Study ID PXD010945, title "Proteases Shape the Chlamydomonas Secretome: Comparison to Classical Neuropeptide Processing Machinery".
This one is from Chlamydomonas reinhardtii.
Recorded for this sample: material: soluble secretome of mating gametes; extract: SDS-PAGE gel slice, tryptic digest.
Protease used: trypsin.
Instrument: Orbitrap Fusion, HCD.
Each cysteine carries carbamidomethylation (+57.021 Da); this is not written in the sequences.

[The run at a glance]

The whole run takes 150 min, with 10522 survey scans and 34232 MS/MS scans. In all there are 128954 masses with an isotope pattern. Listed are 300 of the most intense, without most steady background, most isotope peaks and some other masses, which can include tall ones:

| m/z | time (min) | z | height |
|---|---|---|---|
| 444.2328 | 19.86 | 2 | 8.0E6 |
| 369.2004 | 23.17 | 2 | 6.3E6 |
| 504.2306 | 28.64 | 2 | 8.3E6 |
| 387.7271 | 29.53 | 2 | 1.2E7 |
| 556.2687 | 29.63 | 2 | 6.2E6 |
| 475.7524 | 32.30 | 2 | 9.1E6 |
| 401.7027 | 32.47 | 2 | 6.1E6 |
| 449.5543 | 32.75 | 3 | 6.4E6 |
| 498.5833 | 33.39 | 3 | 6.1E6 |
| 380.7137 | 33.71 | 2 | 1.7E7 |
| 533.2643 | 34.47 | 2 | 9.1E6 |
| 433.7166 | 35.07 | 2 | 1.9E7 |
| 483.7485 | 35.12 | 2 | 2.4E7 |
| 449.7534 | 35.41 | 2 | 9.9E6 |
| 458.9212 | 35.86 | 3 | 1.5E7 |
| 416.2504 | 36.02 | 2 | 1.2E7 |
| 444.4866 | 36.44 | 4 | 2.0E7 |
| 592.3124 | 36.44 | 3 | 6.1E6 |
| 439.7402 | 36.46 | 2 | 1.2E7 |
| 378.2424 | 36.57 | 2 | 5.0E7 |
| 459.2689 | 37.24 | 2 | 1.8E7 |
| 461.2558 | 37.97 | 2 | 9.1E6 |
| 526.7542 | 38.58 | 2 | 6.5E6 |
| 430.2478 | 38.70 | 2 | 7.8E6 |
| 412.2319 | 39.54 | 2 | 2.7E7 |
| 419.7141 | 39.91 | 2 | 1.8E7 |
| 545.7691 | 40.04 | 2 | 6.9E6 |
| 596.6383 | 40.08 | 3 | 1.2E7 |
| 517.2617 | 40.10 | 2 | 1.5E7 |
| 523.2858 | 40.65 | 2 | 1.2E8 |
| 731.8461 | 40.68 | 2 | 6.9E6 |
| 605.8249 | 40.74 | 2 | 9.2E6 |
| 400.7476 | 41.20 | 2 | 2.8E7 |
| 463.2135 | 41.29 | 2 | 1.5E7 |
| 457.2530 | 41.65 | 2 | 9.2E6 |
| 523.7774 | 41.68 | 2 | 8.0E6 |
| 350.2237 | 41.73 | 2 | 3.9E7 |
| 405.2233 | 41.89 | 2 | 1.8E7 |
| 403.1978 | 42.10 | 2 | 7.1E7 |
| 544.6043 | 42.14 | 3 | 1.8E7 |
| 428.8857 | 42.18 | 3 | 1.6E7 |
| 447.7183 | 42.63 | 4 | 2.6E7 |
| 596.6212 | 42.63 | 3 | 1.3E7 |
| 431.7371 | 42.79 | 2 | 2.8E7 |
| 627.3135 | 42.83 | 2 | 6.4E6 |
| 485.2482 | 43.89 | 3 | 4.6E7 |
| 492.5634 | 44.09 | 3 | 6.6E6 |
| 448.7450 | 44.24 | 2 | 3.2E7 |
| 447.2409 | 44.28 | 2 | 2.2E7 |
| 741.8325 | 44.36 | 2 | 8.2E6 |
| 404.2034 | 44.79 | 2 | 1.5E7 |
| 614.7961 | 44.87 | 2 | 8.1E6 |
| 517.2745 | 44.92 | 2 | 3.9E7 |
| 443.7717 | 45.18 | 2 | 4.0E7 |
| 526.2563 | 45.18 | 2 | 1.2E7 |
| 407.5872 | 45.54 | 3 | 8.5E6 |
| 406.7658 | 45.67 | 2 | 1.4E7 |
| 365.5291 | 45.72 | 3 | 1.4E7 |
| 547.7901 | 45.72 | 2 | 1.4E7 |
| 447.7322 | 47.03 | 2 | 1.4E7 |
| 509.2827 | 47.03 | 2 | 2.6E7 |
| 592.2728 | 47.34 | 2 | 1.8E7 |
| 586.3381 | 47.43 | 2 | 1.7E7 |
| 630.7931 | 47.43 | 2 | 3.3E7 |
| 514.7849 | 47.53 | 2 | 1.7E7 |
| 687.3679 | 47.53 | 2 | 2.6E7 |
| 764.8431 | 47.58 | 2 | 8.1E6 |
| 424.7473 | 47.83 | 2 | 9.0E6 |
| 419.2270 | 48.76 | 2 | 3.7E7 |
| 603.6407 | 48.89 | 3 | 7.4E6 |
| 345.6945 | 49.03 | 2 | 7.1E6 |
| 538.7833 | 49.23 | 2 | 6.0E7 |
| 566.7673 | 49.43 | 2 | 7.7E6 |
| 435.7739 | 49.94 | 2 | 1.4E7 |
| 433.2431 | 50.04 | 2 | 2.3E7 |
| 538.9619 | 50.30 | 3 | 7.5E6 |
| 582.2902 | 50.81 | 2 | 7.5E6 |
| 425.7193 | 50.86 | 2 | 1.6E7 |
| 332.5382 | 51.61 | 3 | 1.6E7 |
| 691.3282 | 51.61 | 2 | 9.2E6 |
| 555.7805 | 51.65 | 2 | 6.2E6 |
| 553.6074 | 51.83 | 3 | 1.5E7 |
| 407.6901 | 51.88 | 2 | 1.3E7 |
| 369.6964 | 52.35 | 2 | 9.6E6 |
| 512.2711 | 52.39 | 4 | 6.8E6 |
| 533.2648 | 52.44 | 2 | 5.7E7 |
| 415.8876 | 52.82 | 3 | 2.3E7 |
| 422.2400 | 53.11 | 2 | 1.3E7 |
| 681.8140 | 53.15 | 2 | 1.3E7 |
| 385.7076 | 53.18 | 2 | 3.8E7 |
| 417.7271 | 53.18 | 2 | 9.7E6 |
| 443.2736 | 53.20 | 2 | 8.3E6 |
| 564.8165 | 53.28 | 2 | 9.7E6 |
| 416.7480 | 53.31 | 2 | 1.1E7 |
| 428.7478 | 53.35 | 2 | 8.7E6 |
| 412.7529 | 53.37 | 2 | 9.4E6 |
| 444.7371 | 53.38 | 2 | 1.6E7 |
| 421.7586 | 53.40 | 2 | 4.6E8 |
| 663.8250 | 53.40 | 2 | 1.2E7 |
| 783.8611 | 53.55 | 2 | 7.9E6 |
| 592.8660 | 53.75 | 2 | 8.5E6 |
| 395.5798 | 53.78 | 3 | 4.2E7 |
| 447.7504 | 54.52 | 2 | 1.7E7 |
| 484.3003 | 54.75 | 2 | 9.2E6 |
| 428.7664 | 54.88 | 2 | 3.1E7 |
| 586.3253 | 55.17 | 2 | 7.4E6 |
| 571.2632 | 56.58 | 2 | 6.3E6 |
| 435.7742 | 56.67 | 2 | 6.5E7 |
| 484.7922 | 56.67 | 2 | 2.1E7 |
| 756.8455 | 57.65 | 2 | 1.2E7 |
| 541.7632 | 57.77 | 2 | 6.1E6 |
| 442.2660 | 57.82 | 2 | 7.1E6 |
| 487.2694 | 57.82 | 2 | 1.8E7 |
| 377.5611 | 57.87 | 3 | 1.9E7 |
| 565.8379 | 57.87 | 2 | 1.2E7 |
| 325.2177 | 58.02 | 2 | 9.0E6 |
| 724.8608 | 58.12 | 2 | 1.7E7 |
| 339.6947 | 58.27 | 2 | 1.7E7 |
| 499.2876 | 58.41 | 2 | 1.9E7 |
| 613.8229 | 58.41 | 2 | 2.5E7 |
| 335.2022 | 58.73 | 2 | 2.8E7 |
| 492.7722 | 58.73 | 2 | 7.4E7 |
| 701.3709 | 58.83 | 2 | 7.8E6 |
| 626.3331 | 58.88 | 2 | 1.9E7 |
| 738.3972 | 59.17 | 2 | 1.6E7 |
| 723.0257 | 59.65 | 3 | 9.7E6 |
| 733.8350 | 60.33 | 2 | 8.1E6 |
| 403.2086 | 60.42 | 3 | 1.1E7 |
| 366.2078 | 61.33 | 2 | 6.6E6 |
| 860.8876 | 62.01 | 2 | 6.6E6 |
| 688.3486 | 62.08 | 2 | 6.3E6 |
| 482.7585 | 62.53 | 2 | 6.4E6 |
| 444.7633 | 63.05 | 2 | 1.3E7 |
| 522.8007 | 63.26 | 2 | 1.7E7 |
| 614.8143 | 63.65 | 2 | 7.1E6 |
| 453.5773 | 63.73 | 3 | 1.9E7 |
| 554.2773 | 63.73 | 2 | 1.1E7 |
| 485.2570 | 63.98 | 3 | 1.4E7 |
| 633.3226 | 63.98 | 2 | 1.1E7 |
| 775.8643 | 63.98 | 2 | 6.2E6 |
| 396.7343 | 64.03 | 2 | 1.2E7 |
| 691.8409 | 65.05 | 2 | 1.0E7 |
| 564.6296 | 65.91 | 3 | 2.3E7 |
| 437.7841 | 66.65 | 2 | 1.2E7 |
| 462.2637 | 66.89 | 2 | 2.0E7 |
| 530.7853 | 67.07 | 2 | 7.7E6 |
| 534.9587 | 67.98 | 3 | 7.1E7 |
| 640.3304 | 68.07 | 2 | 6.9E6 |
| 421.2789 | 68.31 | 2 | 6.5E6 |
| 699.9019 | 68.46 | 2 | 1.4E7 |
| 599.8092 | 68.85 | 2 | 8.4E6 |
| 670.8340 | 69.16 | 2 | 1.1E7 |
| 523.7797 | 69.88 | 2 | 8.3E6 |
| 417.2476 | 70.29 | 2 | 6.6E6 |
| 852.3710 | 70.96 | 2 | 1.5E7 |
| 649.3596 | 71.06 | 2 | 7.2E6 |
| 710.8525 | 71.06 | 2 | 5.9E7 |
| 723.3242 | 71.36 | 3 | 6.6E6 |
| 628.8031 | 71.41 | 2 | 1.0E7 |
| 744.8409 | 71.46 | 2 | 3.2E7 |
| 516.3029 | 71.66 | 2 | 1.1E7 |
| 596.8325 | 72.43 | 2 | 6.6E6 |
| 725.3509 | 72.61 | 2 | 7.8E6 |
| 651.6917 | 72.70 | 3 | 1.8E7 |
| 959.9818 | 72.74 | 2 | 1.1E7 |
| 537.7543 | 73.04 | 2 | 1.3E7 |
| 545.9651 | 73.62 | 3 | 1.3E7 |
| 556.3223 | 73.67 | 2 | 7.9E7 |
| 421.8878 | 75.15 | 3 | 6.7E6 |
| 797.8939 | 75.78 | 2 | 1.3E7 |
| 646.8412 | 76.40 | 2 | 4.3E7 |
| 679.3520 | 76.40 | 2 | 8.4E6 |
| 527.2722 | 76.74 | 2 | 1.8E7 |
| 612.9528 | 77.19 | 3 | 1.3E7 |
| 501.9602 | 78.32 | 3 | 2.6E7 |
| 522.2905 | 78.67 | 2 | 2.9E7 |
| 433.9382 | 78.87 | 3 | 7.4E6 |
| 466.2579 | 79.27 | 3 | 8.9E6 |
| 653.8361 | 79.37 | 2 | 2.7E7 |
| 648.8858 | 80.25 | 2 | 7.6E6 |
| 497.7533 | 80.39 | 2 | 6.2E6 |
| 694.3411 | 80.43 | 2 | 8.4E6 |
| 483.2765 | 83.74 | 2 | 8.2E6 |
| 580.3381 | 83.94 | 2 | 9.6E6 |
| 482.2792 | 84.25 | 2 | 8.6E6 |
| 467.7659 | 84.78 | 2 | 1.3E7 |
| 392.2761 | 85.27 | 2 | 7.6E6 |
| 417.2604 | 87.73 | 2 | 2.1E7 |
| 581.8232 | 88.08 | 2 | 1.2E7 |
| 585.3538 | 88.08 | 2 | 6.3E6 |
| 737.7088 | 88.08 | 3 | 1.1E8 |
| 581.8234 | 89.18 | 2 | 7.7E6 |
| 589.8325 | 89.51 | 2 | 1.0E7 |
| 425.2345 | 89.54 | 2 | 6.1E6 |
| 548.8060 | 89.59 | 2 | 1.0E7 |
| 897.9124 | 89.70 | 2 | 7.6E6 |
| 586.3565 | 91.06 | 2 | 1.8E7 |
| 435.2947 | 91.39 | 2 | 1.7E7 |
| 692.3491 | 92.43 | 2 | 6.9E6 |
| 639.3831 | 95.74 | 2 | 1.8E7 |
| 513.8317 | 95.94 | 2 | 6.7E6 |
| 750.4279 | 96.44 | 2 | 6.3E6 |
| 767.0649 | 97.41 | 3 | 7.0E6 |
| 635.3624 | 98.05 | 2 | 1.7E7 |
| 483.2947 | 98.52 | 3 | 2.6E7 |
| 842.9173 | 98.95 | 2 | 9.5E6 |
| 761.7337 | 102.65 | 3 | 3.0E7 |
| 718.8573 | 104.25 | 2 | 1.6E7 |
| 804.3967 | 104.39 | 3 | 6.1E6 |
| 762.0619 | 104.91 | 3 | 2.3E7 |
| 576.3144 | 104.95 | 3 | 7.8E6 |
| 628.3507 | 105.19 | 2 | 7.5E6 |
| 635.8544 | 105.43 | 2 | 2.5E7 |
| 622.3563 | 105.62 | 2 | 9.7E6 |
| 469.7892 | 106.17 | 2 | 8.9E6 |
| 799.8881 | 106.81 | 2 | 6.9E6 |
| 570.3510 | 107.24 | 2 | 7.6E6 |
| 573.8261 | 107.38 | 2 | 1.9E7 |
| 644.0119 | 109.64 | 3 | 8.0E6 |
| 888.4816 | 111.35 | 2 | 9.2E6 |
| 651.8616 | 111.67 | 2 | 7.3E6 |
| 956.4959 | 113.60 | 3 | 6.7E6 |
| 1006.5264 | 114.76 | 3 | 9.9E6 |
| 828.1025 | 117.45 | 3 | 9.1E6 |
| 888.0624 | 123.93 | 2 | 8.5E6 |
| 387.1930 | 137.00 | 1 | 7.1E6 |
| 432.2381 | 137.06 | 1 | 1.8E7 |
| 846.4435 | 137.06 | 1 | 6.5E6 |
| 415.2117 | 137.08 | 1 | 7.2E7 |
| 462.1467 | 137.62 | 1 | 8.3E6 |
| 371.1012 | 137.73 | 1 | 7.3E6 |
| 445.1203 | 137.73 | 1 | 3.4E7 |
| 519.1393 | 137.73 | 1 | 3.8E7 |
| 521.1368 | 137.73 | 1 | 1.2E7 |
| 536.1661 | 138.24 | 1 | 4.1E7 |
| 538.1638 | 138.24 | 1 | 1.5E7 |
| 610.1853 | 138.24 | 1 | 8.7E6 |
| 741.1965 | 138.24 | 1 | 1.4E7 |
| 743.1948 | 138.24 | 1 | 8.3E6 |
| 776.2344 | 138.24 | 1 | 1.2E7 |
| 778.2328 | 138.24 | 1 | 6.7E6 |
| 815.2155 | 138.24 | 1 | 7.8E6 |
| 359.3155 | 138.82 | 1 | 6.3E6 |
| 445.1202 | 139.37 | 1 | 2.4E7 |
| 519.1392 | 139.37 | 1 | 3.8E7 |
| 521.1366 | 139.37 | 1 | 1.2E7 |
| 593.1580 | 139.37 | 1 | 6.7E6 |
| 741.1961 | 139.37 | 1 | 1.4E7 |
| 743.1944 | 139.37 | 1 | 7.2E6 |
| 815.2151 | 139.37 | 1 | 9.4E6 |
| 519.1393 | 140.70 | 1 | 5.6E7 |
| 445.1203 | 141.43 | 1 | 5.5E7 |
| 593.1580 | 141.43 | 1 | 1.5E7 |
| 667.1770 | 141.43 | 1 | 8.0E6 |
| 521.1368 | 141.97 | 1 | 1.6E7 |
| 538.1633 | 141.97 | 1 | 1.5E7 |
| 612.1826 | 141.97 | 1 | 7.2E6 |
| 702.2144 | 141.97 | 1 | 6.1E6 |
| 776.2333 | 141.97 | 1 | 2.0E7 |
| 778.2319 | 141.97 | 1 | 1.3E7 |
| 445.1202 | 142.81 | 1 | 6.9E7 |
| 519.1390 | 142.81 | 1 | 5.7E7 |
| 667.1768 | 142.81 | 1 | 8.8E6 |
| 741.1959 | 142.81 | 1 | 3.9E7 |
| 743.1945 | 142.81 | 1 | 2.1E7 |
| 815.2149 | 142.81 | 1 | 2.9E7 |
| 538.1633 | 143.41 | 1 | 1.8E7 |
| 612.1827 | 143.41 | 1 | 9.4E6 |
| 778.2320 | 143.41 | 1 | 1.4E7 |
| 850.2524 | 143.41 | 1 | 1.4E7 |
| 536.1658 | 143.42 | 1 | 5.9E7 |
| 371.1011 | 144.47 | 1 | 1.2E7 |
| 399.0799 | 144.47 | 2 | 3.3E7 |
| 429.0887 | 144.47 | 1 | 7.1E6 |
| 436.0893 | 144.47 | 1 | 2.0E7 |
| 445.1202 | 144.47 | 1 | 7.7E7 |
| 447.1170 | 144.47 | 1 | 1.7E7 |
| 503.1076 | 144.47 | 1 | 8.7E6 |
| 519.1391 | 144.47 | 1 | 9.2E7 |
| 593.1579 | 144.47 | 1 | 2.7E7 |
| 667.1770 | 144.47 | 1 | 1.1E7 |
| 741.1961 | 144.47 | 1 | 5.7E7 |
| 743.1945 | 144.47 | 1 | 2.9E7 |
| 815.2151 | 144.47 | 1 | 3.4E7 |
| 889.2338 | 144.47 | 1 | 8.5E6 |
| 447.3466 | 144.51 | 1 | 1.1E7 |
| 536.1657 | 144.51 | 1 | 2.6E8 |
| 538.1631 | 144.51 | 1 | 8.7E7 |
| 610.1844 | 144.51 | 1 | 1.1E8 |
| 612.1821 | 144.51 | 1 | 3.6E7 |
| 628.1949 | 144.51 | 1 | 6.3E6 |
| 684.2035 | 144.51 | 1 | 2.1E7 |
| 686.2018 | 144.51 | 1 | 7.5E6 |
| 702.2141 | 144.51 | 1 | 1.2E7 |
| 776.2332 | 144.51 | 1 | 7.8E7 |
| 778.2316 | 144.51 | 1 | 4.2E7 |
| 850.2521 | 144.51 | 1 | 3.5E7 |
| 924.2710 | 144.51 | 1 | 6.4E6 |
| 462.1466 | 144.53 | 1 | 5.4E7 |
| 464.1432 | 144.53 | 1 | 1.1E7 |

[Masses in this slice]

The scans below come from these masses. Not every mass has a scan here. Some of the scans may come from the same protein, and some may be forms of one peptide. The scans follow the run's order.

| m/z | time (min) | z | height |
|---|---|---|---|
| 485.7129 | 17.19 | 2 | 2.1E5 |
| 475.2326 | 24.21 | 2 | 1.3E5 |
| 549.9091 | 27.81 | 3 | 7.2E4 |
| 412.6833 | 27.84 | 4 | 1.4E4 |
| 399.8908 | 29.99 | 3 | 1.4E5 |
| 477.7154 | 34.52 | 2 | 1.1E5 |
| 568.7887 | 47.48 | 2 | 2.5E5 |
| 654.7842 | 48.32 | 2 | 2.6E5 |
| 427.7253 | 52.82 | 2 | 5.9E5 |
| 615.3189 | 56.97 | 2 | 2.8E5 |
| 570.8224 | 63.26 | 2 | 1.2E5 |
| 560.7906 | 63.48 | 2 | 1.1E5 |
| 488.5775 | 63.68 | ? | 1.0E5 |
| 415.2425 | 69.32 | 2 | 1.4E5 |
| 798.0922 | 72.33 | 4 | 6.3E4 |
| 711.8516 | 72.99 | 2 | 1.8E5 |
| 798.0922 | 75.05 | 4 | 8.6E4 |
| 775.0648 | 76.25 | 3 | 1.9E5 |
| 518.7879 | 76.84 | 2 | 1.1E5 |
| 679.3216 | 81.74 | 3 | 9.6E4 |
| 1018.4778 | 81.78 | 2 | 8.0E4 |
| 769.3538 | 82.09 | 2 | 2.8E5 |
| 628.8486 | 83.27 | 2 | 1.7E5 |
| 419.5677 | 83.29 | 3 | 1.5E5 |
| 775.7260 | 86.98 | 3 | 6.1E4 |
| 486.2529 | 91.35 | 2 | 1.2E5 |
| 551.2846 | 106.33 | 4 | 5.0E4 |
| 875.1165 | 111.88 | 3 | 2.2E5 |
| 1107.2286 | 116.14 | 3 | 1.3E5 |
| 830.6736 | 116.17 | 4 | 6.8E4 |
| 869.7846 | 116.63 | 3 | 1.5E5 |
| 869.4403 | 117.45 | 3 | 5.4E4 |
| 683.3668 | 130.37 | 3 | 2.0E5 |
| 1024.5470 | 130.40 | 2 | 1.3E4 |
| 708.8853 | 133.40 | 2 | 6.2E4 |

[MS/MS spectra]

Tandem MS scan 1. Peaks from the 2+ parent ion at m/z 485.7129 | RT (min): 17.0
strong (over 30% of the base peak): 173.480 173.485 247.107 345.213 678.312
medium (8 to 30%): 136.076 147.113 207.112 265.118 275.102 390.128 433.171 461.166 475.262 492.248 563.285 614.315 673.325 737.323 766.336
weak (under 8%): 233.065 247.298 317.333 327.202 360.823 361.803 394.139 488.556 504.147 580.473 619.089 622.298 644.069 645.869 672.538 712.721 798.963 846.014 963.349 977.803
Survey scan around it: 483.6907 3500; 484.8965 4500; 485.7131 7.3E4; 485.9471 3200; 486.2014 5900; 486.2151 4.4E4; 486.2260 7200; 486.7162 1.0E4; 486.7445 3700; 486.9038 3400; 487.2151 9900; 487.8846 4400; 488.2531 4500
Ion assignments: 136.076 (Imm-Y), 147.113 (y1), 265.118 (a2), 275.102 (b2-H2O), 327.202 (y3-H2O), 345.213 (y3), 390.128 (b3-H2O), 461.166 (b4-H2O), 492.248 (y4), 563.285 (y5), 614.315 (y6-CH4SO), 678.312 (y6)
Candidate sequences:
1) EYDAM(ox)PTK (near certain)

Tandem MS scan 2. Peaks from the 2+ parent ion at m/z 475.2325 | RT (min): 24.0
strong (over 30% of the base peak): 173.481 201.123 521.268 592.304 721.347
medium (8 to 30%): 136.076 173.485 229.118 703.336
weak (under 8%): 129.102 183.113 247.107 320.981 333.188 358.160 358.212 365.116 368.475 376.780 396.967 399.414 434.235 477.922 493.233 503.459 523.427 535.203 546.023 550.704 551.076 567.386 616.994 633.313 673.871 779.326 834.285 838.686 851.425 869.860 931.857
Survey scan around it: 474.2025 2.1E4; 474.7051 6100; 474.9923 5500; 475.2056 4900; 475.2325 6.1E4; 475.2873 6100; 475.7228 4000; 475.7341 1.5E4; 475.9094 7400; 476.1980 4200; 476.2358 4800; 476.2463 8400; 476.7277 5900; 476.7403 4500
Ion assignments: 201.123 (a2), 229.118 (b2), 333.188 (y3), 358.160 (b3), 434.235 (y4), 521.268 (y5), 592.304 (y6), 703.336 (y7-H2O), 721.347 (y7)
Candidate sequences:
1) DLEASTGTR (near certain)

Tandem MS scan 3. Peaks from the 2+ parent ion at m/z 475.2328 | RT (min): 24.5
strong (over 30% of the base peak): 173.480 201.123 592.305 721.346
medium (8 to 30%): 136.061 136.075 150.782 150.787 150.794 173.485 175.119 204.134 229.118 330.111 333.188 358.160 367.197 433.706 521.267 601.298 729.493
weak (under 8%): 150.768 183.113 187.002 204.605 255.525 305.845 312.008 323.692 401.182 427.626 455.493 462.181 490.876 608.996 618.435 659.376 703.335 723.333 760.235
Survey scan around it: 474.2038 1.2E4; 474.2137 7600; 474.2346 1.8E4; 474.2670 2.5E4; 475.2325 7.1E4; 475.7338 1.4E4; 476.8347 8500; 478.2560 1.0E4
The same precursor as scan 2. The peaks in common include that scan's b2, b3, y3, y5, y6 and y7.
Ion assignments: 175.119 (y1), 201.123 (a2), 229.118 (b2), 333.188 (y3), 358.160 (b3), 521.267 (y5), 592.305 (y6), 703.335 (y7-H2O), 721.346 (y7)
Candidate sequences:
1) DLEASTGTR (near certain)

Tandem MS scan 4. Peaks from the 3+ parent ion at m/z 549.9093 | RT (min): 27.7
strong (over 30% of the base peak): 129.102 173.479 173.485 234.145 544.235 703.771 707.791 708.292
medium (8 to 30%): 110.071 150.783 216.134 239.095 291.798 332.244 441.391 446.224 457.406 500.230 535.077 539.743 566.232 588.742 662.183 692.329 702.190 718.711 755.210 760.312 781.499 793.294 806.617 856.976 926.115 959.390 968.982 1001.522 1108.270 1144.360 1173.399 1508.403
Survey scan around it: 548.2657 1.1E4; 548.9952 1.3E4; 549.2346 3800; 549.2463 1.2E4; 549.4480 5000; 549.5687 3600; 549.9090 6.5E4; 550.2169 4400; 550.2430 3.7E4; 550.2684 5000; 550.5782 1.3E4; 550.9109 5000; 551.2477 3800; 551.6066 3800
Ion assignments: 110.071 (Imm-H), 129.102 (y1-H2O), 216.134 (y2-H2O), 234.145 (y2), 446.224 (y4), 500.230 (y5-NH3), 544.235 (p-NH3+++), 566.232 (b9++), 588.742 (y10++), 703.771 (y12++), 707.791 (b12++), 708.292 (b12++ isotope), 760.312 (y13++)
Candidate sequences:
1) KLDDDEYHDAPDSK (very likely)

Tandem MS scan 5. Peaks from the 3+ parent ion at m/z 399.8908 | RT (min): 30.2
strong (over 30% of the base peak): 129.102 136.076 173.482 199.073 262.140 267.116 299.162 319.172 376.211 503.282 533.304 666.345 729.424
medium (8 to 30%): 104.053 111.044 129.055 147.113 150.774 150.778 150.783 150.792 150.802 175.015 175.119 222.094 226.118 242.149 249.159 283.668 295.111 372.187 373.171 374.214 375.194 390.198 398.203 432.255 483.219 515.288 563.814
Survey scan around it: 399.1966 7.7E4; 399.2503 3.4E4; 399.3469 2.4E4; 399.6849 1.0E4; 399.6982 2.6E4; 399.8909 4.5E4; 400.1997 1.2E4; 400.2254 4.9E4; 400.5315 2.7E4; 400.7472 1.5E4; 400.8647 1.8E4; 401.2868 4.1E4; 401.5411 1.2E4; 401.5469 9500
Ion assignments: 175.119 (y1), 226.118 (b3), 319.172 (y3), 375.194 (b8-NH3++), 376.211 (y11+++), 432.255 (y4), 515.288 (y10++), 533.304 (y5), 563.814 (y11++), 729.424 (y7)
Candidate sequences:
1) APGDKPVTISGR (near certain)

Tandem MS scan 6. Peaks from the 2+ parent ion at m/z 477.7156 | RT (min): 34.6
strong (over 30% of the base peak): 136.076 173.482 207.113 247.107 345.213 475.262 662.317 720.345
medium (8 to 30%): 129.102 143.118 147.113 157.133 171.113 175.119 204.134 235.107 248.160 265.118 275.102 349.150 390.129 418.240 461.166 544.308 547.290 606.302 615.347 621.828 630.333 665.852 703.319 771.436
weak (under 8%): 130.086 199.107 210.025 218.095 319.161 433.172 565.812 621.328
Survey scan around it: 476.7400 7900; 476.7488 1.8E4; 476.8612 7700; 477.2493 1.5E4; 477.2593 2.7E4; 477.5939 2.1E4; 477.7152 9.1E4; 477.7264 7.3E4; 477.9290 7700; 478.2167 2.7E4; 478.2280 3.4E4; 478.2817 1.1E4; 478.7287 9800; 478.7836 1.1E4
Compared with scan 1, the neutral mass is about 15.99 Da lighter. Shared peaks include that scan's y1 and y3. Moved by the same mass: that scan's y5 to 547.290, y6 to 662.317.
Ion assignments: 129.102 (y1-H2O), 130.086 (y1-NH3), 136.076 (Imm-Y), 147.113 (y1), 248.160 (y2), 265.118 (a2), 275.102 (b2-H2O), 345.213 (y3), 390.129 (b3-H2O), 461.166 (b4-H2O), 547.290 (y5), 662.317 (y6)
Candidate sequences:
1) EYDAMPTK (near certain)
Likely interfering peptide: AYNMGSGVR (2+, m/z 477.73): 175.119 (y1), 235.107 (b2), 349.150 (b3), 418.240 (y4), 475.262 (y5), 606.302 (y6), 720.345 (y7)

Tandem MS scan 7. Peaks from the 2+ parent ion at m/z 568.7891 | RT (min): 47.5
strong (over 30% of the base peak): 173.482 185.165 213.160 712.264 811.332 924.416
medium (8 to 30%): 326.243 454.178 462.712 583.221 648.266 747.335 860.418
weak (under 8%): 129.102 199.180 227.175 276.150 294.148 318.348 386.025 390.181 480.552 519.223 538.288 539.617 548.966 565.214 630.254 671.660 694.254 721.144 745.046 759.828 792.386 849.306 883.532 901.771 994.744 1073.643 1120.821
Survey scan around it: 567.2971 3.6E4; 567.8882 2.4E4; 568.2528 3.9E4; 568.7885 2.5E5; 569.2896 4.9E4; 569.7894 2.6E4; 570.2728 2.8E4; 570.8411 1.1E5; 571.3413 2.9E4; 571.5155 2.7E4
Ion assignments: 129.102 (y1-H2O), 185.165 (a2), 199.180 (internal II-CO), 213.160 (b2), 227.175 (internal II), 294.148 (y2), 326.243 (b3), 390.181 (y3-CH4SO), 454.178 (y3), 462.712 (y7++), 519.223 (y4-CH4SO), 565.214 (y4-H2O), 583.221 (y4), 648.266 (y5-CH4SO), 694.254 (y5-H2O), 712.264 (y5), 747.335 (y6-CH4SO), 811.332 (y6), 860.418 (y7-CH4SO), 924.416 (y7)
Candidate sequences:
1) VIIVEECM(ox)K (near certain)

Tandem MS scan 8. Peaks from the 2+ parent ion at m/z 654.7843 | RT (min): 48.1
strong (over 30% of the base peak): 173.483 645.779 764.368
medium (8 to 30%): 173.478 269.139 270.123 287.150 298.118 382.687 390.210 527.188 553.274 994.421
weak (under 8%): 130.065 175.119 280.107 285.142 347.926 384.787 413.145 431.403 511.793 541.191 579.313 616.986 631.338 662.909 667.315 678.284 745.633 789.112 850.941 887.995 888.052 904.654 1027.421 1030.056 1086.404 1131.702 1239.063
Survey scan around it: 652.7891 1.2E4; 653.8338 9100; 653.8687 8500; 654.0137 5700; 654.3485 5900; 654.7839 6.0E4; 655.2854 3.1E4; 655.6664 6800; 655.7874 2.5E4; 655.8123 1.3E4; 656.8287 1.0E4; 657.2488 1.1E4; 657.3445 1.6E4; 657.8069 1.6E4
Ion assignments: 175.119 (y1), 287.150 (a2), 298.118 (b2-NH3), 382.687 (y7++), 390.210 (y4), 413.145 (b3-NH3), 527.188 (b4-H2O), 553.274 (y5), 645.779 (p-H2O++), 667.315 (y6), 764.368 (y7), 994.421 (y9)
Candidate sequences:
1) QWDDPNYGGTR (near certain)

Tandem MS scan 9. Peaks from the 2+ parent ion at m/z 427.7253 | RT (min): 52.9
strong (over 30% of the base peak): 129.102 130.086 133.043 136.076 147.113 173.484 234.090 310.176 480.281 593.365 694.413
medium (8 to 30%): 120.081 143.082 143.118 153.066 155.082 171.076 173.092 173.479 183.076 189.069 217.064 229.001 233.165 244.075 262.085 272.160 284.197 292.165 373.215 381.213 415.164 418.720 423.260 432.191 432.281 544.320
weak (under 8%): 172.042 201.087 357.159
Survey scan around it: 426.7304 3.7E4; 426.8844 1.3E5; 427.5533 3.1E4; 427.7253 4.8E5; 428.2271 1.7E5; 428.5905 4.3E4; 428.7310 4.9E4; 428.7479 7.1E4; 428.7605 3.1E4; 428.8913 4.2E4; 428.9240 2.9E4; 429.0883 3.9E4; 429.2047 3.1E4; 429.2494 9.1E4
Ion assignments: 129.102 (y1-H2O), 130.086 (y1-NH3), 133.043 (a1), 136.076 (Imm-Y), 147.113 (y1), 234.090 (a2), 244.075 (b2-H2O), 262.085 (b2), 272.160 (internal TLG), 284.197 (internal LGL), 292.165 (y2-H2O), 310.176 (y2), 357.159 (b3-H2O), 418.720 (p-H2O++), 423.260 (y3), 432.191 (b4), 480.281 (y4), 593.365 (y5), 694.413 (y6)
Candidate sequences:
1) CTLGLYK (near certain)

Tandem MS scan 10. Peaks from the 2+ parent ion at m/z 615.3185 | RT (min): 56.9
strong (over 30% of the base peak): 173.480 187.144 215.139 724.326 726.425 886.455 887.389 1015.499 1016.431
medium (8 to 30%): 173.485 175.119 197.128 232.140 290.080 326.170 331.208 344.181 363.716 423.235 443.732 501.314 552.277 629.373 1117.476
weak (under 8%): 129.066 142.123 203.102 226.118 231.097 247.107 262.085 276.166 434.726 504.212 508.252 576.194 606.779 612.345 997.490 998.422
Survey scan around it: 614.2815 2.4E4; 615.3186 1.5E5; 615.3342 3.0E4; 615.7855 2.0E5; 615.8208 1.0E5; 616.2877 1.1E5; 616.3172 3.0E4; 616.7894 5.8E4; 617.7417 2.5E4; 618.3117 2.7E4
Ion assignments: 175.119 (y1), 187.144 (a2), 197.128 (b2-H2O), 215.139 (b2), 226.118 (internal PQ), 232.140 (y2), 262.085 (internal EC-CO), 290.080 (internal EC), 326.170 (b3-H2O), 331.208 (y3), 344.181 (b3), 363.716 (y7++), 443.732 (y8++), 501.314 (y5), 504.212 (b4), 508.252 (y9++), 612.345 (y6-NH3), 629.373 (y6), 726.425 (y7), 886.455 (y8), 997.490 (y9-H2O), 1015.499 (y9)
Candidate sequences:
1) TLECPQGIVGR (near certain)
Likely interfering peptide: LTEYGDEFTR (2+, m/z 615.79): 276.166 (y2), 423.235 (y3), 552.277 (y4), 724.326 (y6), 887.389 (y7), 1016.431 (y8), 1117.476 (y9)

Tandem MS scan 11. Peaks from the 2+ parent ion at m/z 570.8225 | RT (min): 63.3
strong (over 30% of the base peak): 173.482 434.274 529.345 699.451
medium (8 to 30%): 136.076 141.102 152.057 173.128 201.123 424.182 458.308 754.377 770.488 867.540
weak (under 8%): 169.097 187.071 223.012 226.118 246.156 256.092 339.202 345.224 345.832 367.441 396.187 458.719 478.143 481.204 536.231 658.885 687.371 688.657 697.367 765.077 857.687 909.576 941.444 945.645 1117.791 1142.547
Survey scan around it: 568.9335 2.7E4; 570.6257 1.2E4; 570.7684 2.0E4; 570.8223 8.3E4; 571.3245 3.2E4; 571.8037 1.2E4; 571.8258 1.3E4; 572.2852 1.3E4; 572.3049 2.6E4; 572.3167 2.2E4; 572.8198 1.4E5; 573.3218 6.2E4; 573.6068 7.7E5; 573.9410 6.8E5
Ion assignments: 141.102 (internal PA-CO), 169.097 (internal PA), 187.071 (b2), 226.118 (internal PAG), 246.156 (y2), 256.092 (b3-H2O), 339.202 (internal PAGI), 345.224 (y3), 424.182 (b5-H2O), 434.274 (y9++), 458.308 (y4), 481.204 (b6-H2O), 529.345 (y5), 699.451 (y7), 770.488 (y8), 867.540 (y9)
Candidate sequences:
1) EGSPAGIAIVAR (near certain)

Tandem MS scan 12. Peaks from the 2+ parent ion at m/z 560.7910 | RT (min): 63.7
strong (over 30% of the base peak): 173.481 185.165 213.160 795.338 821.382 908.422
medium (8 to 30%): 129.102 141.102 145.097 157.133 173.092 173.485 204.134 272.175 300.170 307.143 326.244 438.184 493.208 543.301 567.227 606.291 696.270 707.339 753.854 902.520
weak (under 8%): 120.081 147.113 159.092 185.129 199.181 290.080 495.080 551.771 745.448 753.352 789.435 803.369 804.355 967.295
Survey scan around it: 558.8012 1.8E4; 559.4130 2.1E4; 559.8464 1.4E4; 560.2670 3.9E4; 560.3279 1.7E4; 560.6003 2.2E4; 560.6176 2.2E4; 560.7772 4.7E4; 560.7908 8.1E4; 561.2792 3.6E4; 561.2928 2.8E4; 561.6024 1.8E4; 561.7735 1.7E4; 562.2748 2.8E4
Compared with scan 7, this peptide measures about 16.00 Da lighter. Shared peaks include that scan's b2 and b3. Shifted by that mass: scan 7's y3 to 438.184, y4 to 567.227, y5 to 696.270, y6 to 795.338, y7 to 908.422.
Ion assignments: 129.102 (y1-H2O), 147.113 (y1), 185.165 (a2), 213.160 (b2), 326.244 (b3), 438.184 (y3), 567.227 (y4), 696.270 (y5), 795.338 (y6), 908.422 (y7)
Candidate sequences:
1) VIIVEECMK (near certain)
Likely interfering peptide: LWNTLGECK (2+, m/z 560.78): 300.170 (b2), 307.143 (y2), 493.208 (y4), 606.291 (y5), 707.339 (y6), 821.382 (y7)

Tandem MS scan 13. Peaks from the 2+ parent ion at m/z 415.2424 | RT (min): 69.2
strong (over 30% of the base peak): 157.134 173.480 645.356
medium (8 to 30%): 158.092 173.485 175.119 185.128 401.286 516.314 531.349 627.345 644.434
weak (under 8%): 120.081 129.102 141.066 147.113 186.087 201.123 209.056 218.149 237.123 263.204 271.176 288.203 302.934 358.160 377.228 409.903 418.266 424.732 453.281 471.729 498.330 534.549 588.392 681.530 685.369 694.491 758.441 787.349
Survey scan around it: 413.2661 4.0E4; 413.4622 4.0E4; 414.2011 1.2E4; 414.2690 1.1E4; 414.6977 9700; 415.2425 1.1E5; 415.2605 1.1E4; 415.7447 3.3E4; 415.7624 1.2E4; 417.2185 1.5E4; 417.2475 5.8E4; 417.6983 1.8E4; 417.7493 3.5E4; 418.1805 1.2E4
Ion assignments: 157.134 (a2), 158.092 (y1-NH3), 175.119 (y1), 185.128 (b2), 271.176 (y2-NH3), 288.203 (y2), 358.160 (internal IED), 401.286 (y3), 516.314 (y4), 627.345 (y5-H2O), 645.356 (y5), 758.441 (y6)
Candidate sequences:
1) AIEDLIR (near certain)

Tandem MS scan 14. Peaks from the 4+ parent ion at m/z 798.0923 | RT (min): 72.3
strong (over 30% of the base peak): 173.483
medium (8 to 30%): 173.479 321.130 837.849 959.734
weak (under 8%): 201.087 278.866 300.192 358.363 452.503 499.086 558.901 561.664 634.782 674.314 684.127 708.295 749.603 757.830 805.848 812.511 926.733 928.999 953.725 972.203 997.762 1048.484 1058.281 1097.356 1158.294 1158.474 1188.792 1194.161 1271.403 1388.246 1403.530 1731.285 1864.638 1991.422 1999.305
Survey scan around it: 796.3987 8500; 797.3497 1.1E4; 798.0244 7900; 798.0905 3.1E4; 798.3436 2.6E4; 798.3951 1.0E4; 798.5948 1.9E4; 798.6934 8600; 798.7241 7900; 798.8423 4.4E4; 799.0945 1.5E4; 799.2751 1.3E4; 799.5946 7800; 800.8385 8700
Ion assignments: 201.087 (b2), 558.901 (y15+++), 634.782 (y12++), 674.314 (y6), 708.295 (y13++), 757.830 (y14++), 805.848 (y15-CH4SO++), 837.849 (y15++)
Candidate sequences:
1) EAIDEEMERDPTVCVM(ox)GEDVGHYGGSYK (toss-up)

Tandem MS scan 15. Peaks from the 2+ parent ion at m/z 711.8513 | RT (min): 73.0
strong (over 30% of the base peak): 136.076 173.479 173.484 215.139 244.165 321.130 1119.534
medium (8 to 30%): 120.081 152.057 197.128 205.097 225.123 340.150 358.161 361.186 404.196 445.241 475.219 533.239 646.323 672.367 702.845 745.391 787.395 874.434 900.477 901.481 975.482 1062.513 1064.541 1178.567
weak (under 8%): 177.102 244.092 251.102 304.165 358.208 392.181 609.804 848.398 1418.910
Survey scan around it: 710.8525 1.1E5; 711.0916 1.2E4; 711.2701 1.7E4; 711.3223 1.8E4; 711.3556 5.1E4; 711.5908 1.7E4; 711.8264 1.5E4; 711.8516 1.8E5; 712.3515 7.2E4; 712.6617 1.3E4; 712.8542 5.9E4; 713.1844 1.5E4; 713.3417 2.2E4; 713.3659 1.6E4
Ion assignments: 120.081 (Imm-F), 177.102 (a2), 205.097 (b2), 244.165 (y2), 304.165 (b3), 361.186 (b4), 404.196 (y3), 533.239 (y4), 609.804 (y11++), 646.323 (y5), 702.845 (p-H2O++), 745.391 (y6), 874.434 (y7), 975.482 (y8), 1062.513 (y9), 1119.534 (y10)
Candidate sequences:
1) FGVGSTEVLECPK (near certain)
Likely interfering peptide: ELDYLDGAVSNPK (2+, m/z 710.85): 358.161 (b3), 358.208 (y3), 445.241 (y4), 672.367 (y7), 787.395 (y8), 900.477 (y9), 1178.567 (y11)

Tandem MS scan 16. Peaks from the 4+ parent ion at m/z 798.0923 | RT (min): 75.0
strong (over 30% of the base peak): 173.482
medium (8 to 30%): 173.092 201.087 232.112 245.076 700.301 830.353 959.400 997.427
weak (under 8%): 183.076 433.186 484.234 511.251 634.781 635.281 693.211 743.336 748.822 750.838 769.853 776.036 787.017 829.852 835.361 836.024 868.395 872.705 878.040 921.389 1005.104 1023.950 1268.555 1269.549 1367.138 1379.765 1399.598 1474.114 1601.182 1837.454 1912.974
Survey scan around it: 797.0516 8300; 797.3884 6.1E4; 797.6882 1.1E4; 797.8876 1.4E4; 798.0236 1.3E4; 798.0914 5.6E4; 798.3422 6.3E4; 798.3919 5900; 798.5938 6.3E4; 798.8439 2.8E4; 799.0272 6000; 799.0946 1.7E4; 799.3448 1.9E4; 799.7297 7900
Ion assignments: 173.092 (a2), 183.076 (b2-H2O), 201.087 (b2), 433.186 (internal M(ox)ER), 484.234 (y9++), 511.251 (y5), 634.781 (y12++), 635.281 (y12++ isotope), 700.301 (y13++), 829.852 (y15++), 868.395 (y8), 878.040 (y23+++), 921.389 (y17-NH3++), 959.400 (y25+++), 1268.555 (y12), 1269.549 (y12 isotope), 1399.598 (y13)
Candidate sequences:
1) EAIDEEM(ox)ERDPTVCVMGEDVGHYGGSYK (very likely)

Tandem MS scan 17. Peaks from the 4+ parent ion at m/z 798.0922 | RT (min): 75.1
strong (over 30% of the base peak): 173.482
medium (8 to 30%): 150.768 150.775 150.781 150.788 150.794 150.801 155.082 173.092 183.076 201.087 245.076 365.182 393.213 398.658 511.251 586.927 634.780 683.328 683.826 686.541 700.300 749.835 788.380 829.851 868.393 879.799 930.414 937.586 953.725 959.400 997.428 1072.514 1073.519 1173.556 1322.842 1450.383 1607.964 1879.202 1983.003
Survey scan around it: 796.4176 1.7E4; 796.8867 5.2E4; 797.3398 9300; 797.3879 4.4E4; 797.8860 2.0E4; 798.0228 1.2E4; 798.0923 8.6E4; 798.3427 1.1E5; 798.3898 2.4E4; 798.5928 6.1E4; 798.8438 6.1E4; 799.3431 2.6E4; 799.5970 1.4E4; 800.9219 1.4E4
The same precursor as scan 16 and at about the same time. Shared peaks include scan 16's b2, y5, y8, y12++, y13++, y15++ and y25+++.
Ion assignments: 173.092 (a2), 183.076 (b2-H2O), 201.087 (b2), 511.251 (y5), 634.780 (y12++), 700.300 (y13++), 749.835 (y14++), 829.851 (y15++), 868.393 (y8), 959.400 (y25+++)
Candidate sequences:
1) EAIDEEM(ox)ERDPTVCVMGEDVGHYGGSYK (very likely)

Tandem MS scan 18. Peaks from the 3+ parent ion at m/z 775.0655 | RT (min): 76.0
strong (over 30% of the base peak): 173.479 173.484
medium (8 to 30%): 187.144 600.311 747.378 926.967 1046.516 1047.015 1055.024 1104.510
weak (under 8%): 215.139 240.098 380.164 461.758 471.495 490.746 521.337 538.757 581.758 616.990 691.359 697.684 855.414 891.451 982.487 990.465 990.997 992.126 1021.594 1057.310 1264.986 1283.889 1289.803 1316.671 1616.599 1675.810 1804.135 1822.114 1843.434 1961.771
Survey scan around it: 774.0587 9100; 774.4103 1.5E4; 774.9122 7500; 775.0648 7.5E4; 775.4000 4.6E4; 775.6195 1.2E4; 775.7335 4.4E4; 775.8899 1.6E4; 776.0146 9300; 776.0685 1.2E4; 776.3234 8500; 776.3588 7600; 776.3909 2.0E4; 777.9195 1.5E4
Ion assignments: 187.144 (a2), 215.139 (b2), 600.311 (y6), 747.378 (y7), 891.451 (y17++), 926.967 (y18++), 982.487 (y19-NH3++), 990.465 (y9), 990.997 (y19++), 1046.516 (y20-NH3++), 1047.015 (y20-NH3++ isotope), 1055.024 (y20++), 1104.510 (y10), 1316.671 (y12)
Candidate sequences:
1) TLQQASGAHILVNQDFPEGAAR (very likely)

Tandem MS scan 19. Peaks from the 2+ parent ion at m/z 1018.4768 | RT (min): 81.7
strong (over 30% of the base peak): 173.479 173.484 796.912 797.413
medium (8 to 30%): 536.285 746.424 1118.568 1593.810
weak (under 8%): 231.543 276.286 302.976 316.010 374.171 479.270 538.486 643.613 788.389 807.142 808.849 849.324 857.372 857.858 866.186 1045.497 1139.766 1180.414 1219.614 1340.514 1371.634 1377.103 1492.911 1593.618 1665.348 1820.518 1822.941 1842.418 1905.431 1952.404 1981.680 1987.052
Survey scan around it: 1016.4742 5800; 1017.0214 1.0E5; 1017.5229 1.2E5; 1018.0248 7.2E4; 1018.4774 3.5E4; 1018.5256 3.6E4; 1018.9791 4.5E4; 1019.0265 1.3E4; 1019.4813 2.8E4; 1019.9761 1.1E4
Ion assignments: 536.285 (y4), 746.424 (y6), 788.389 (y13-NH3++), 1118.568 (y9), 1219.614 (y10)
Candidate sequences:
1) AQDEPFETPM(ox)QPITM(ox)LR (very likely)

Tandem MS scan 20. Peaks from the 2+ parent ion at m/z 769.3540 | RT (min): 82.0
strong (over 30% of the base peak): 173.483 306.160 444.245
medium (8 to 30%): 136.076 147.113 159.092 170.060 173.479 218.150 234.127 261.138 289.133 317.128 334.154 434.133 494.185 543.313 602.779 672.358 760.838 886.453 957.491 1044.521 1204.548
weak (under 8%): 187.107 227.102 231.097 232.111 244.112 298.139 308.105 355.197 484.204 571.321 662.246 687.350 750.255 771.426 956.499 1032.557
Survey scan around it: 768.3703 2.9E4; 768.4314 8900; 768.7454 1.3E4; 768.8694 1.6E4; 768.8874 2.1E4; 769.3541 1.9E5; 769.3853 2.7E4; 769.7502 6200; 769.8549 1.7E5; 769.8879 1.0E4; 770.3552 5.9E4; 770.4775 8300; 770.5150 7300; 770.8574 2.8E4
Ion assignments: 147.113 (y1), 159.092 (Imm-W), 218.150 (y2), 227.102 (internal PE), 298.139 (internal PEA), 306.160 (a2), 308.105 (internal FC), 334.154 (b2), 434.133 (internal CSAD), 444.245 (y4), 494.185 (b3), 543.313 (y5), 602.779 (y11++), 672.358 (y6), 760.838 (p-NH3++), 771.426 (y7), 886.453 (y8), 957.491 (y9), 1044.521 (y10), 1204.548 (y11)
Candidate sequences:
1) WFCSADVEVPEAK (near certain)

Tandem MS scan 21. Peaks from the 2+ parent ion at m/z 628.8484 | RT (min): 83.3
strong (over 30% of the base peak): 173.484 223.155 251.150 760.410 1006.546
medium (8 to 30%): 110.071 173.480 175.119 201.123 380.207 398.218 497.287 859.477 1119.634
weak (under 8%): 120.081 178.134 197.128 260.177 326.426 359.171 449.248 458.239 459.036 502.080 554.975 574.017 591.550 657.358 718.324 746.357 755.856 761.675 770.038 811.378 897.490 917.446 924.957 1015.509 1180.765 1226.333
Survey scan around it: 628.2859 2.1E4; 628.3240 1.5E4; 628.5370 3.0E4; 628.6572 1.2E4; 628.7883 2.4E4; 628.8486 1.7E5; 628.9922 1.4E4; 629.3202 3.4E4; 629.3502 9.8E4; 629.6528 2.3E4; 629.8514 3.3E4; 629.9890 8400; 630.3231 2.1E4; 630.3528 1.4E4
Ion assignments: 110.071 (Imm-H), 120.081 (Imm-F), 175.119 (y1), 197.128 (internal VP), 223.155 (a2), 251.150 (b2), 359.171 (internal PNF), 380.207 (b3-H2O), 398.218 (b3), 458.239 (internal FVPN), 497.287 (b4), 760.410 (y7), 859.477 (y8), 1006.546 (y9), 1119.634 (y10)
Candidate sequences:
1) HIFVPNFVGAR (near certain)

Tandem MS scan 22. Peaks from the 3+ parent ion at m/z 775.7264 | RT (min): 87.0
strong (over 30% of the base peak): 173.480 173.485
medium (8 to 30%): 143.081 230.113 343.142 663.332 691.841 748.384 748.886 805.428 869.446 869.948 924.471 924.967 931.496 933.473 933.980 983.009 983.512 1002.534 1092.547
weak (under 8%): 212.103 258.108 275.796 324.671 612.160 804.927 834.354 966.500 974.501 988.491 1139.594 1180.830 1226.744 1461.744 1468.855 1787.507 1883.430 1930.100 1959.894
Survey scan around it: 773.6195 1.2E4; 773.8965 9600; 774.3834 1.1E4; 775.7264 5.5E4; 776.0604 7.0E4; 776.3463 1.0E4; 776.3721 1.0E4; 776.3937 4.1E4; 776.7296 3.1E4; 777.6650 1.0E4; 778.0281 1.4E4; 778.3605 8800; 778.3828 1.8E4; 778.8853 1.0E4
Ion assignments: 143.081 (b2), 212.103 (b3-H2O), 230.113 (b3), 343.142 (b4-H2O), 663.332 (y12++), 691.841 (y13++), 748.384 (y14++), 748.886 (y14++ isotope), 804.927 (y15++), 869.446 (y16++), 869.948 (y16++ isotope), 924.471 (y17-H2O++), 924.967 (y17-NH3++), 931.496 (y8), 933.473 (y17++), 933.980 (y17++ isotope), 974.501 (y18-NH3++), 983.009 (y18++), 983.512 (y18++ isotope), 1002.534 (y9), 1139.594 (y10)
Candidate sequences:
1) AASMVQELIGGEHANTSQVVQR (near certain)

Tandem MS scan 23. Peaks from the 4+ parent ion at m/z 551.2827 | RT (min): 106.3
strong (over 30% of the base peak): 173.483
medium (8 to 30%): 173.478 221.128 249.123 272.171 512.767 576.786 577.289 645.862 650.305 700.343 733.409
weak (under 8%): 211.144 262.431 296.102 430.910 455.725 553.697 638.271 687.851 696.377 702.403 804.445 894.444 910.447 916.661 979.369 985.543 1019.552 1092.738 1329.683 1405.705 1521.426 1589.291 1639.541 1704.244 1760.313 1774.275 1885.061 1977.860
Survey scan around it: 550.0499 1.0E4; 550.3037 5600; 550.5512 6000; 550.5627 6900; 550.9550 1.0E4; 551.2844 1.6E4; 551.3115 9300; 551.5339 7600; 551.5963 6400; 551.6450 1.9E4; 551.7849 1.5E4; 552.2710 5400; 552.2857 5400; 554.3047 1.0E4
Ion assignments: 455.725 (b8++), 576.786 (b10++), 577.289 (b10++ isotope), 650.305 (b11++), 733.409 (y7), 804.445 (y8), 910.447 (b8), 1405.705 (b13-CH4SO)
Candidate sequences:
1) KEASHPPYIEM(ox)VADAISSLK (very likely)

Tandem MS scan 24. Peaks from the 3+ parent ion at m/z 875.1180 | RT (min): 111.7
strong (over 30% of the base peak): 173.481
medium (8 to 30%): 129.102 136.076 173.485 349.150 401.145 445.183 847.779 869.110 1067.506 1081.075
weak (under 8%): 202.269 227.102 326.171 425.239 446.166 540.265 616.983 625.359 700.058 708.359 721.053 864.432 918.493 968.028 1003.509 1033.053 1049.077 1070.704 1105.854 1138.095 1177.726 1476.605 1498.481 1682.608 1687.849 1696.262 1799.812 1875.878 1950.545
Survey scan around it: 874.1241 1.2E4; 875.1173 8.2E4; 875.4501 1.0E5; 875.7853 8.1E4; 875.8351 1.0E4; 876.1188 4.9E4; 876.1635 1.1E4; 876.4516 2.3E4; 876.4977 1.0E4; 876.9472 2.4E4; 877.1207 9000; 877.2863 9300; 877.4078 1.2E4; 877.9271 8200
Ion assignments: 129.102 (y1-H2O), 136.076 (Imm-Y), 326.171 (internal PEV), 349.150 (b3), 425.239 (internal PEVV), 445.183 (b4-H2O), 446.166 (b4-NH3), 540.265 (internal PEVVD), 708.359 (y6), 869.110 (p-H2O+++), 918.493 (y16++), 968.028 (y17++), 1003.509 (y9-CH4SO), 1049.077 (y19-CH4SO++), 1067.506 (y9), 1081.075 (y19++), 1138.095 (y20++)
Candidate sequences:
1) QGYNPEVVDLISLKPFDM(ox)ETIAK (very likely)

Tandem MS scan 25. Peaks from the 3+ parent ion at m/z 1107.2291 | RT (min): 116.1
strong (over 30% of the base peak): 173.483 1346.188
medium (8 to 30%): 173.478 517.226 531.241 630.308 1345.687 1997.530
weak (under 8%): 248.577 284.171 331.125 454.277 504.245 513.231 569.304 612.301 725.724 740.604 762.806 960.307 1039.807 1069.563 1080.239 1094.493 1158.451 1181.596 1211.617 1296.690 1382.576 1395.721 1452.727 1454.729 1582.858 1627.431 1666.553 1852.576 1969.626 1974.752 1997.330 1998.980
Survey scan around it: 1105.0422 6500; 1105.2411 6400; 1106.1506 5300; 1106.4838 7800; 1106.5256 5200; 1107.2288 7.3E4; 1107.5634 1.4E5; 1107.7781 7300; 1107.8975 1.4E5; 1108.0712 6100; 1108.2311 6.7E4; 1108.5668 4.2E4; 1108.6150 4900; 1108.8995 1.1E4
Ion assignments: 284.171 (y2), 331.125 (internal SQD), 454.277 (y4), 504.245 (internal PTAYA), 513.231 (b5-H2O), 531.241 (b5), 569.304 (y5), 612.301 (b6-H2O), 630.308 (b6), 1069.563 (y10), 1296.690 (y12), 1345.687 (y25++), 1346.188 (y25++ isotope), 1452.727 (y27++)
Candidate sequences:
1) LSSQDVPTAYAYELEAATIVQSSQVVDAVHK (very likely)

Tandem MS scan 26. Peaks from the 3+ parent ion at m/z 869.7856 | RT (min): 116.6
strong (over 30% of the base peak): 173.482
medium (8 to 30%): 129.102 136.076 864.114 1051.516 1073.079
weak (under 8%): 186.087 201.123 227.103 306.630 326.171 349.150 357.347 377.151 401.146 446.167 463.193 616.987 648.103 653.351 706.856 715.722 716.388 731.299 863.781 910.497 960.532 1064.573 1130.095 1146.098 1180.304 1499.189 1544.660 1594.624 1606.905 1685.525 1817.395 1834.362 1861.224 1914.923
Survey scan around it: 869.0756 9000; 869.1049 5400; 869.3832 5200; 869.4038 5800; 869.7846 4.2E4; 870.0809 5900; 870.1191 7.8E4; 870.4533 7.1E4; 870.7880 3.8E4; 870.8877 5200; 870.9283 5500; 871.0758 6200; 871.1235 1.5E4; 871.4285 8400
Against scan 24, the neutral mass is about 16.00 Da lighter. Recurring here: scan 24's b3. Shifted by that mass, divided by the ion's charge: scan 24's y9 to 1051.516, y16++ to 910.497, y19++ to 1073.079, y20++ to 1130.095.
Ion assignments: 129.102 (y1-H2O), 136.076 (Imm-Y), 186.087 (b2), 201.123 (y2-NH3), 326.171 (internal PEV), 349.150 (b3), 446.167 (b4-NH3), 463.193 (b4), 653.351 (internal PEVVDL), 863.781 (p-H2O+++), 864.114 (p-NH3+++), 910.497 (y16++), 1051.516 (y9), 1064.573 (y19-NH3++), 1073.079 (y19++), 1130.095 (y20++)
Candidate sequences:
1) QGYNPEVVDLISLKPFDMETIAK (toss-up)

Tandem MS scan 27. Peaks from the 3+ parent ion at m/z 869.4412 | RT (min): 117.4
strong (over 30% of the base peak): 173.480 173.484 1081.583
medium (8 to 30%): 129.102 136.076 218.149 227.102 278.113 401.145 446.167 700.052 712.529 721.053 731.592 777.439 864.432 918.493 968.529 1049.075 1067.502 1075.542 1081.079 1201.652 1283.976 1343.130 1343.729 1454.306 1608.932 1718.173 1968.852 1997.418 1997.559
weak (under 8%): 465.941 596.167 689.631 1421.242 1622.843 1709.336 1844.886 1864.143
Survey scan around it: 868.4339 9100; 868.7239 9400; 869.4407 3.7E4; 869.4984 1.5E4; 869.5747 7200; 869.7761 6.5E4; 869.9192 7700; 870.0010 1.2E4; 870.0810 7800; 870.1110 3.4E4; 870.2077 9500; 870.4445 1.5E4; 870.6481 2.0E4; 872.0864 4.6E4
Relative to scan 24, the neutral mass is about 17.03 Da lighter. Shared peaks include scan 24's y9, y16++ and y19++.
Ion assignments: 129.102 (y1-H2O), 136.076 (Imm-Y), 218.149 (y2), 446.167 (b4), 918.493 (y16++), 1049.075 (y19-CH4SO++), 1067.502 (y9), 1081.079 (y19++), 1081.583 (y19++ isotope)
Candidate sequences:
1) (pyro)-QGYNPEVVDLISLKPFDM(ox)ETIAK (toss-up)

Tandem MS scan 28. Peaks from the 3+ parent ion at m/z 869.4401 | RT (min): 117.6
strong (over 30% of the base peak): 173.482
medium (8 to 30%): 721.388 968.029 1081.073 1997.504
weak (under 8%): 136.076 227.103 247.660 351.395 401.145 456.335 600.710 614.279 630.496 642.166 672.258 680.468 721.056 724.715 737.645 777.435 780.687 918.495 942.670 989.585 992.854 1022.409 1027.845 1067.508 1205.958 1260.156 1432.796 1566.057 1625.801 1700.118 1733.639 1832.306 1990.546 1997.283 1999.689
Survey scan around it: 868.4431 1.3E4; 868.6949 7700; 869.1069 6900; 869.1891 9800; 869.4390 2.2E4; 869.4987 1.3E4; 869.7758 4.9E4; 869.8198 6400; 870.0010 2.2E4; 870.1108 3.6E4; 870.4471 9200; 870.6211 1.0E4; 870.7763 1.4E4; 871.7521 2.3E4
Relative to scan 24, this peptide measures about 17.03 Da lighter. Recurring here: scan 24's y9, y16++, y17++ and y19++.
Ion assignments: 136.076 (Imm-Y), 672.258 (b6), 918.495 (y16++), 968.029 (y17++), 1067.508 (y9), 1081.073 (y19++)
Candidate sequences:
1) (pyro)-QGYNPEVVDLISLKPFDM(ox)ETIAK (toss-up)

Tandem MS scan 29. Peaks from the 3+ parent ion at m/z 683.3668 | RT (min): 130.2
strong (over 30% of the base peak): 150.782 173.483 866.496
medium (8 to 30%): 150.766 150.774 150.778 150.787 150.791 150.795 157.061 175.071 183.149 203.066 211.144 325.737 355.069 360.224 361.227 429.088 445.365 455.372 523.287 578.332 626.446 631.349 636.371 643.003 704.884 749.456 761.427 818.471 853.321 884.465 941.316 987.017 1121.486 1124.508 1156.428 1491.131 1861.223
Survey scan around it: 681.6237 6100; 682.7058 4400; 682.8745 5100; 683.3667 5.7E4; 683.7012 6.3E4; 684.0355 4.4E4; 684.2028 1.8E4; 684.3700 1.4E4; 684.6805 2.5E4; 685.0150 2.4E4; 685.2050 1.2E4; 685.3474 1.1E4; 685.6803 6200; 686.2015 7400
Ion assignments: 175.071 (a2), 203.066 (b2), 360.224 (y3), 523.287 (y4), 631.349 (y10++), 636.371 (y5), 704.884 (y11++), 749.456 (y6), 761.427 (y12++), 866.496 (y14++)
Candidate sequences:
1) SDNPIIFFEHVLLYNVK (near certain)

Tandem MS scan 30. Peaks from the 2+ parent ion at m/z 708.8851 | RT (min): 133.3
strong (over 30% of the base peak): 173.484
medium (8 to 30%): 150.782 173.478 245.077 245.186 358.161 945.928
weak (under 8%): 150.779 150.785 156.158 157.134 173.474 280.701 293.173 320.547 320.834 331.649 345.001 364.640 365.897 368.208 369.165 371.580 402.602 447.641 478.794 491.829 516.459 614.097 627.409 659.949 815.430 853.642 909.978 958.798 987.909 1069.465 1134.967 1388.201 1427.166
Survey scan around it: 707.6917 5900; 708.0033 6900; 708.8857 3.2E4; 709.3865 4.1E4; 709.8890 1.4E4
Ion assignments: 245.077 (b2), 245.186 (y2), 358.161 (b3), 627.409 (y6)
Candidate sequences:
1) DELLGDFPTLALL (very likely)

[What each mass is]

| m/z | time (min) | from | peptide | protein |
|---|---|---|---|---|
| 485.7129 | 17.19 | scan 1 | EYDAM(ox)PTK | Uncharacterized protein (A8ISN1) |
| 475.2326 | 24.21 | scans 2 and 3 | DLEASTGTR | Circadian RNA-binding protein CHLAMY 1 subunit C1 (Q6RBZ1) |
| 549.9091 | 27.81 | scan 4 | KLDDDEYHDAPDSK | Circadian RNA-binding protein CHLAMY 1 subunit C1 (Q6RBZ1) |
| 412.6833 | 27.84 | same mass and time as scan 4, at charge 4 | KLDDDEYHDAPDSK | Circadian RNA-binding protein CHLAMY 1 subunit C1 (Q6RBZ1) |
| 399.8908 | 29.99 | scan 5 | APGDKPVTISGR | Circadian RNA-binding protein CHLAMY 1 subunit C1 (Q6RBZ1) |
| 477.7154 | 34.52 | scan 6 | EYDAMPTK | Uncharacterized protein (A8ISN1) |
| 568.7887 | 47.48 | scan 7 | VIIVEECM(ox)K | pyruvate dehydrogenase (acetyl-transferring) (A0A2K3DYL5) |
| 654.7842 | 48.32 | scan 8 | QWDDPNYGGTR | Uncharacterized protein (A8ISN1) |
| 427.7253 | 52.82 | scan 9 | CTLGLYK | pyruvate dehydrogenase (acetyl-transferring) (A0A2K3DYL5) |
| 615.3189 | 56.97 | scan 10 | TLECPQGIVGR | Circadian RNA-binding protein CHLAMY 1 subunit C1 (Q6RBZ1) |
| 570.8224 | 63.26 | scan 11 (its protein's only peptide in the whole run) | EGSPAGIAIVAR | Lipid-binding serum glycoprotein C-terminal domain-containing protein (A0A2K3DNW6) (rests on one peptide) |
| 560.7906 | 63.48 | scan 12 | VIIVEECMK | pyruvate dehydrogenase (acetyl-transferring) (A0A2K3DYL5) |
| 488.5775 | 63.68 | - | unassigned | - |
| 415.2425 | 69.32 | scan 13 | AIEDLIR | Circadian RNA-binding protein CHLAMY 1 subunit C1 (Q6RBZ1) |
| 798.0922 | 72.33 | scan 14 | EAIDEEMERDPTVCVM(ox)GEDVGHYGGSYK (uncertain) | pyruvate dehydrogenase (acetyl-transferring) (A0A2K3DYL5), if the peptide is right |
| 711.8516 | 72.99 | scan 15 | FGVGSTEVLECPK | Circadian RNA-binding protein CHLAMY 1 subunit C1 (Q6RBZ1) |
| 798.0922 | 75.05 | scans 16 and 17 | EAIDEEM(ox)ERDPTVCVMGEDVGHYGGSYK | pyruvate dehydrogenase (acetyl-transferring) (A0A2K3DYL5) |
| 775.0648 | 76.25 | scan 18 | TLQQASGAHILVNQDFPEGAAR | Circadian RNA-binding protein CHLAMY 1 subunit C1 (Q6RBZ1) |
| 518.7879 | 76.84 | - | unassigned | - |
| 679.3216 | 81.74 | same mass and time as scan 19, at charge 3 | AQDEPFETPM(ox)QPITM(ox)LR | Uncharacterized protein (A8ISN1) |
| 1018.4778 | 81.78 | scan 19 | AQDEPFETPM(ox)QPITM(ox)LR | Uncharacterized protein (A8ISN1) |
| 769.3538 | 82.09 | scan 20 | WFCSADVEVPEAK | Uncharacterized protein (A8ISN1) |
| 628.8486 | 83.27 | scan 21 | HIFVPNFVGAR | Uncharacterized protein (A8ISN1) |
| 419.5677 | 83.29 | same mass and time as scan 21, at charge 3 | HIFVPNFVGAR | Uncharacterized protein (A8ISN1) |
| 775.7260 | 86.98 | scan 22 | AASMVQELIGGEHANTSQVVQR | Circadian RNA-binding protein CHLAMY 1 subunit C1 (Q6RBZ1) |
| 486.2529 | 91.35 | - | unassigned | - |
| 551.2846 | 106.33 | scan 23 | KEASHPPYIEM(ox)VADAISSLK | Uncharacterized protein (A8HRZ0) |
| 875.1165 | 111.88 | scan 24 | QGYNPEVVDLISLKPFDM(ox)ETIAK | pyruvate dehydrogenase (acetyl-transferring) (A0A2K3DYL5) |
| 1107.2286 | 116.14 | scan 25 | LSSQDVPTAYAYELEAATIVQSSQVVDAVHK | pyruvate dehydrogenase (acetyl-transferring) (A0A2K3DYL5) |
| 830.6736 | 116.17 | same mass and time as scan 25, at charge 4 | LSSQDVPTAYAYELEAATIVQSSQVVDAVHK | pyruvate dehydrogenase (acetyl-transferring) (A0A2K3DYL5) |
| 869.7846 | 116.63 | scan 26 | QGYNPEVVDLISLKPFDMETIAK (uncertain) | pyruvate dehydrogenase (acetyl-transferring) (A0A2K3DYL5), if the peptide is right |
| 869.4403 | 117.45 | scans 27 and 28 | (pyro)-QGYNPEVVDLISLKPFDM(ox)ETIAK (uncertain) | pyruvate dehydrogenase (acetyl-transferring) (A0A2K3DYL5), if the peptide is right |
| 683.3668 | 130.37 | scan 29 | SDNPIIFFEHVLLYNVK | pyruvate dehydrogenase (acetyl-transferring) (A0A2K3DYL5) |
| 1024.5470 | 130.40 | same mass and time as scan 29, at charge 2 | SDNPIIFFEHVLLYNVK | pyruvate dehydrogenase (acetyl-transferring) (A0A2K3DYL5) |
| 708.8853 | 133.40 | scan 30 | DELLGDFPTLALL | Uncharacterized protein (A0A2K3E4Y0) |

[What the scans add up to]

- Scans 1, 6, 8, 19, 20 and 21: 5 peptides of Uncharacterized protein (CHLRE_04g218100v5, A8ISN1). These scans cover residues 20-30, 62-72, 104-116, 131-138 and 157-173 of its 214 residues.
- Scans 2, 3, 4, 5, 10, 13, 15, 18 and 22: 8 peptides of Circadian RNA-binding protein CHLAMY 1 subunit C1 (Q6RBZ1). These scans cover residues 59-72, 123-131, 138-149, 181-191, 202-223, 237-271 and 322-328 of its 488 residues.
- Scans 7, 9, 12, 16, 17, 24, 25 and 29: 6 peptides of pyruvate dehydrogenase (acetyl-transferring) (CHLRE_03g194200v5, A0A2K3DYL5). These scans cover residues 51-85, 203-219, 265-287, 295-303 and 330-360 of its 370 residues. Scans 14, 26, 27 and 28 may belong here too.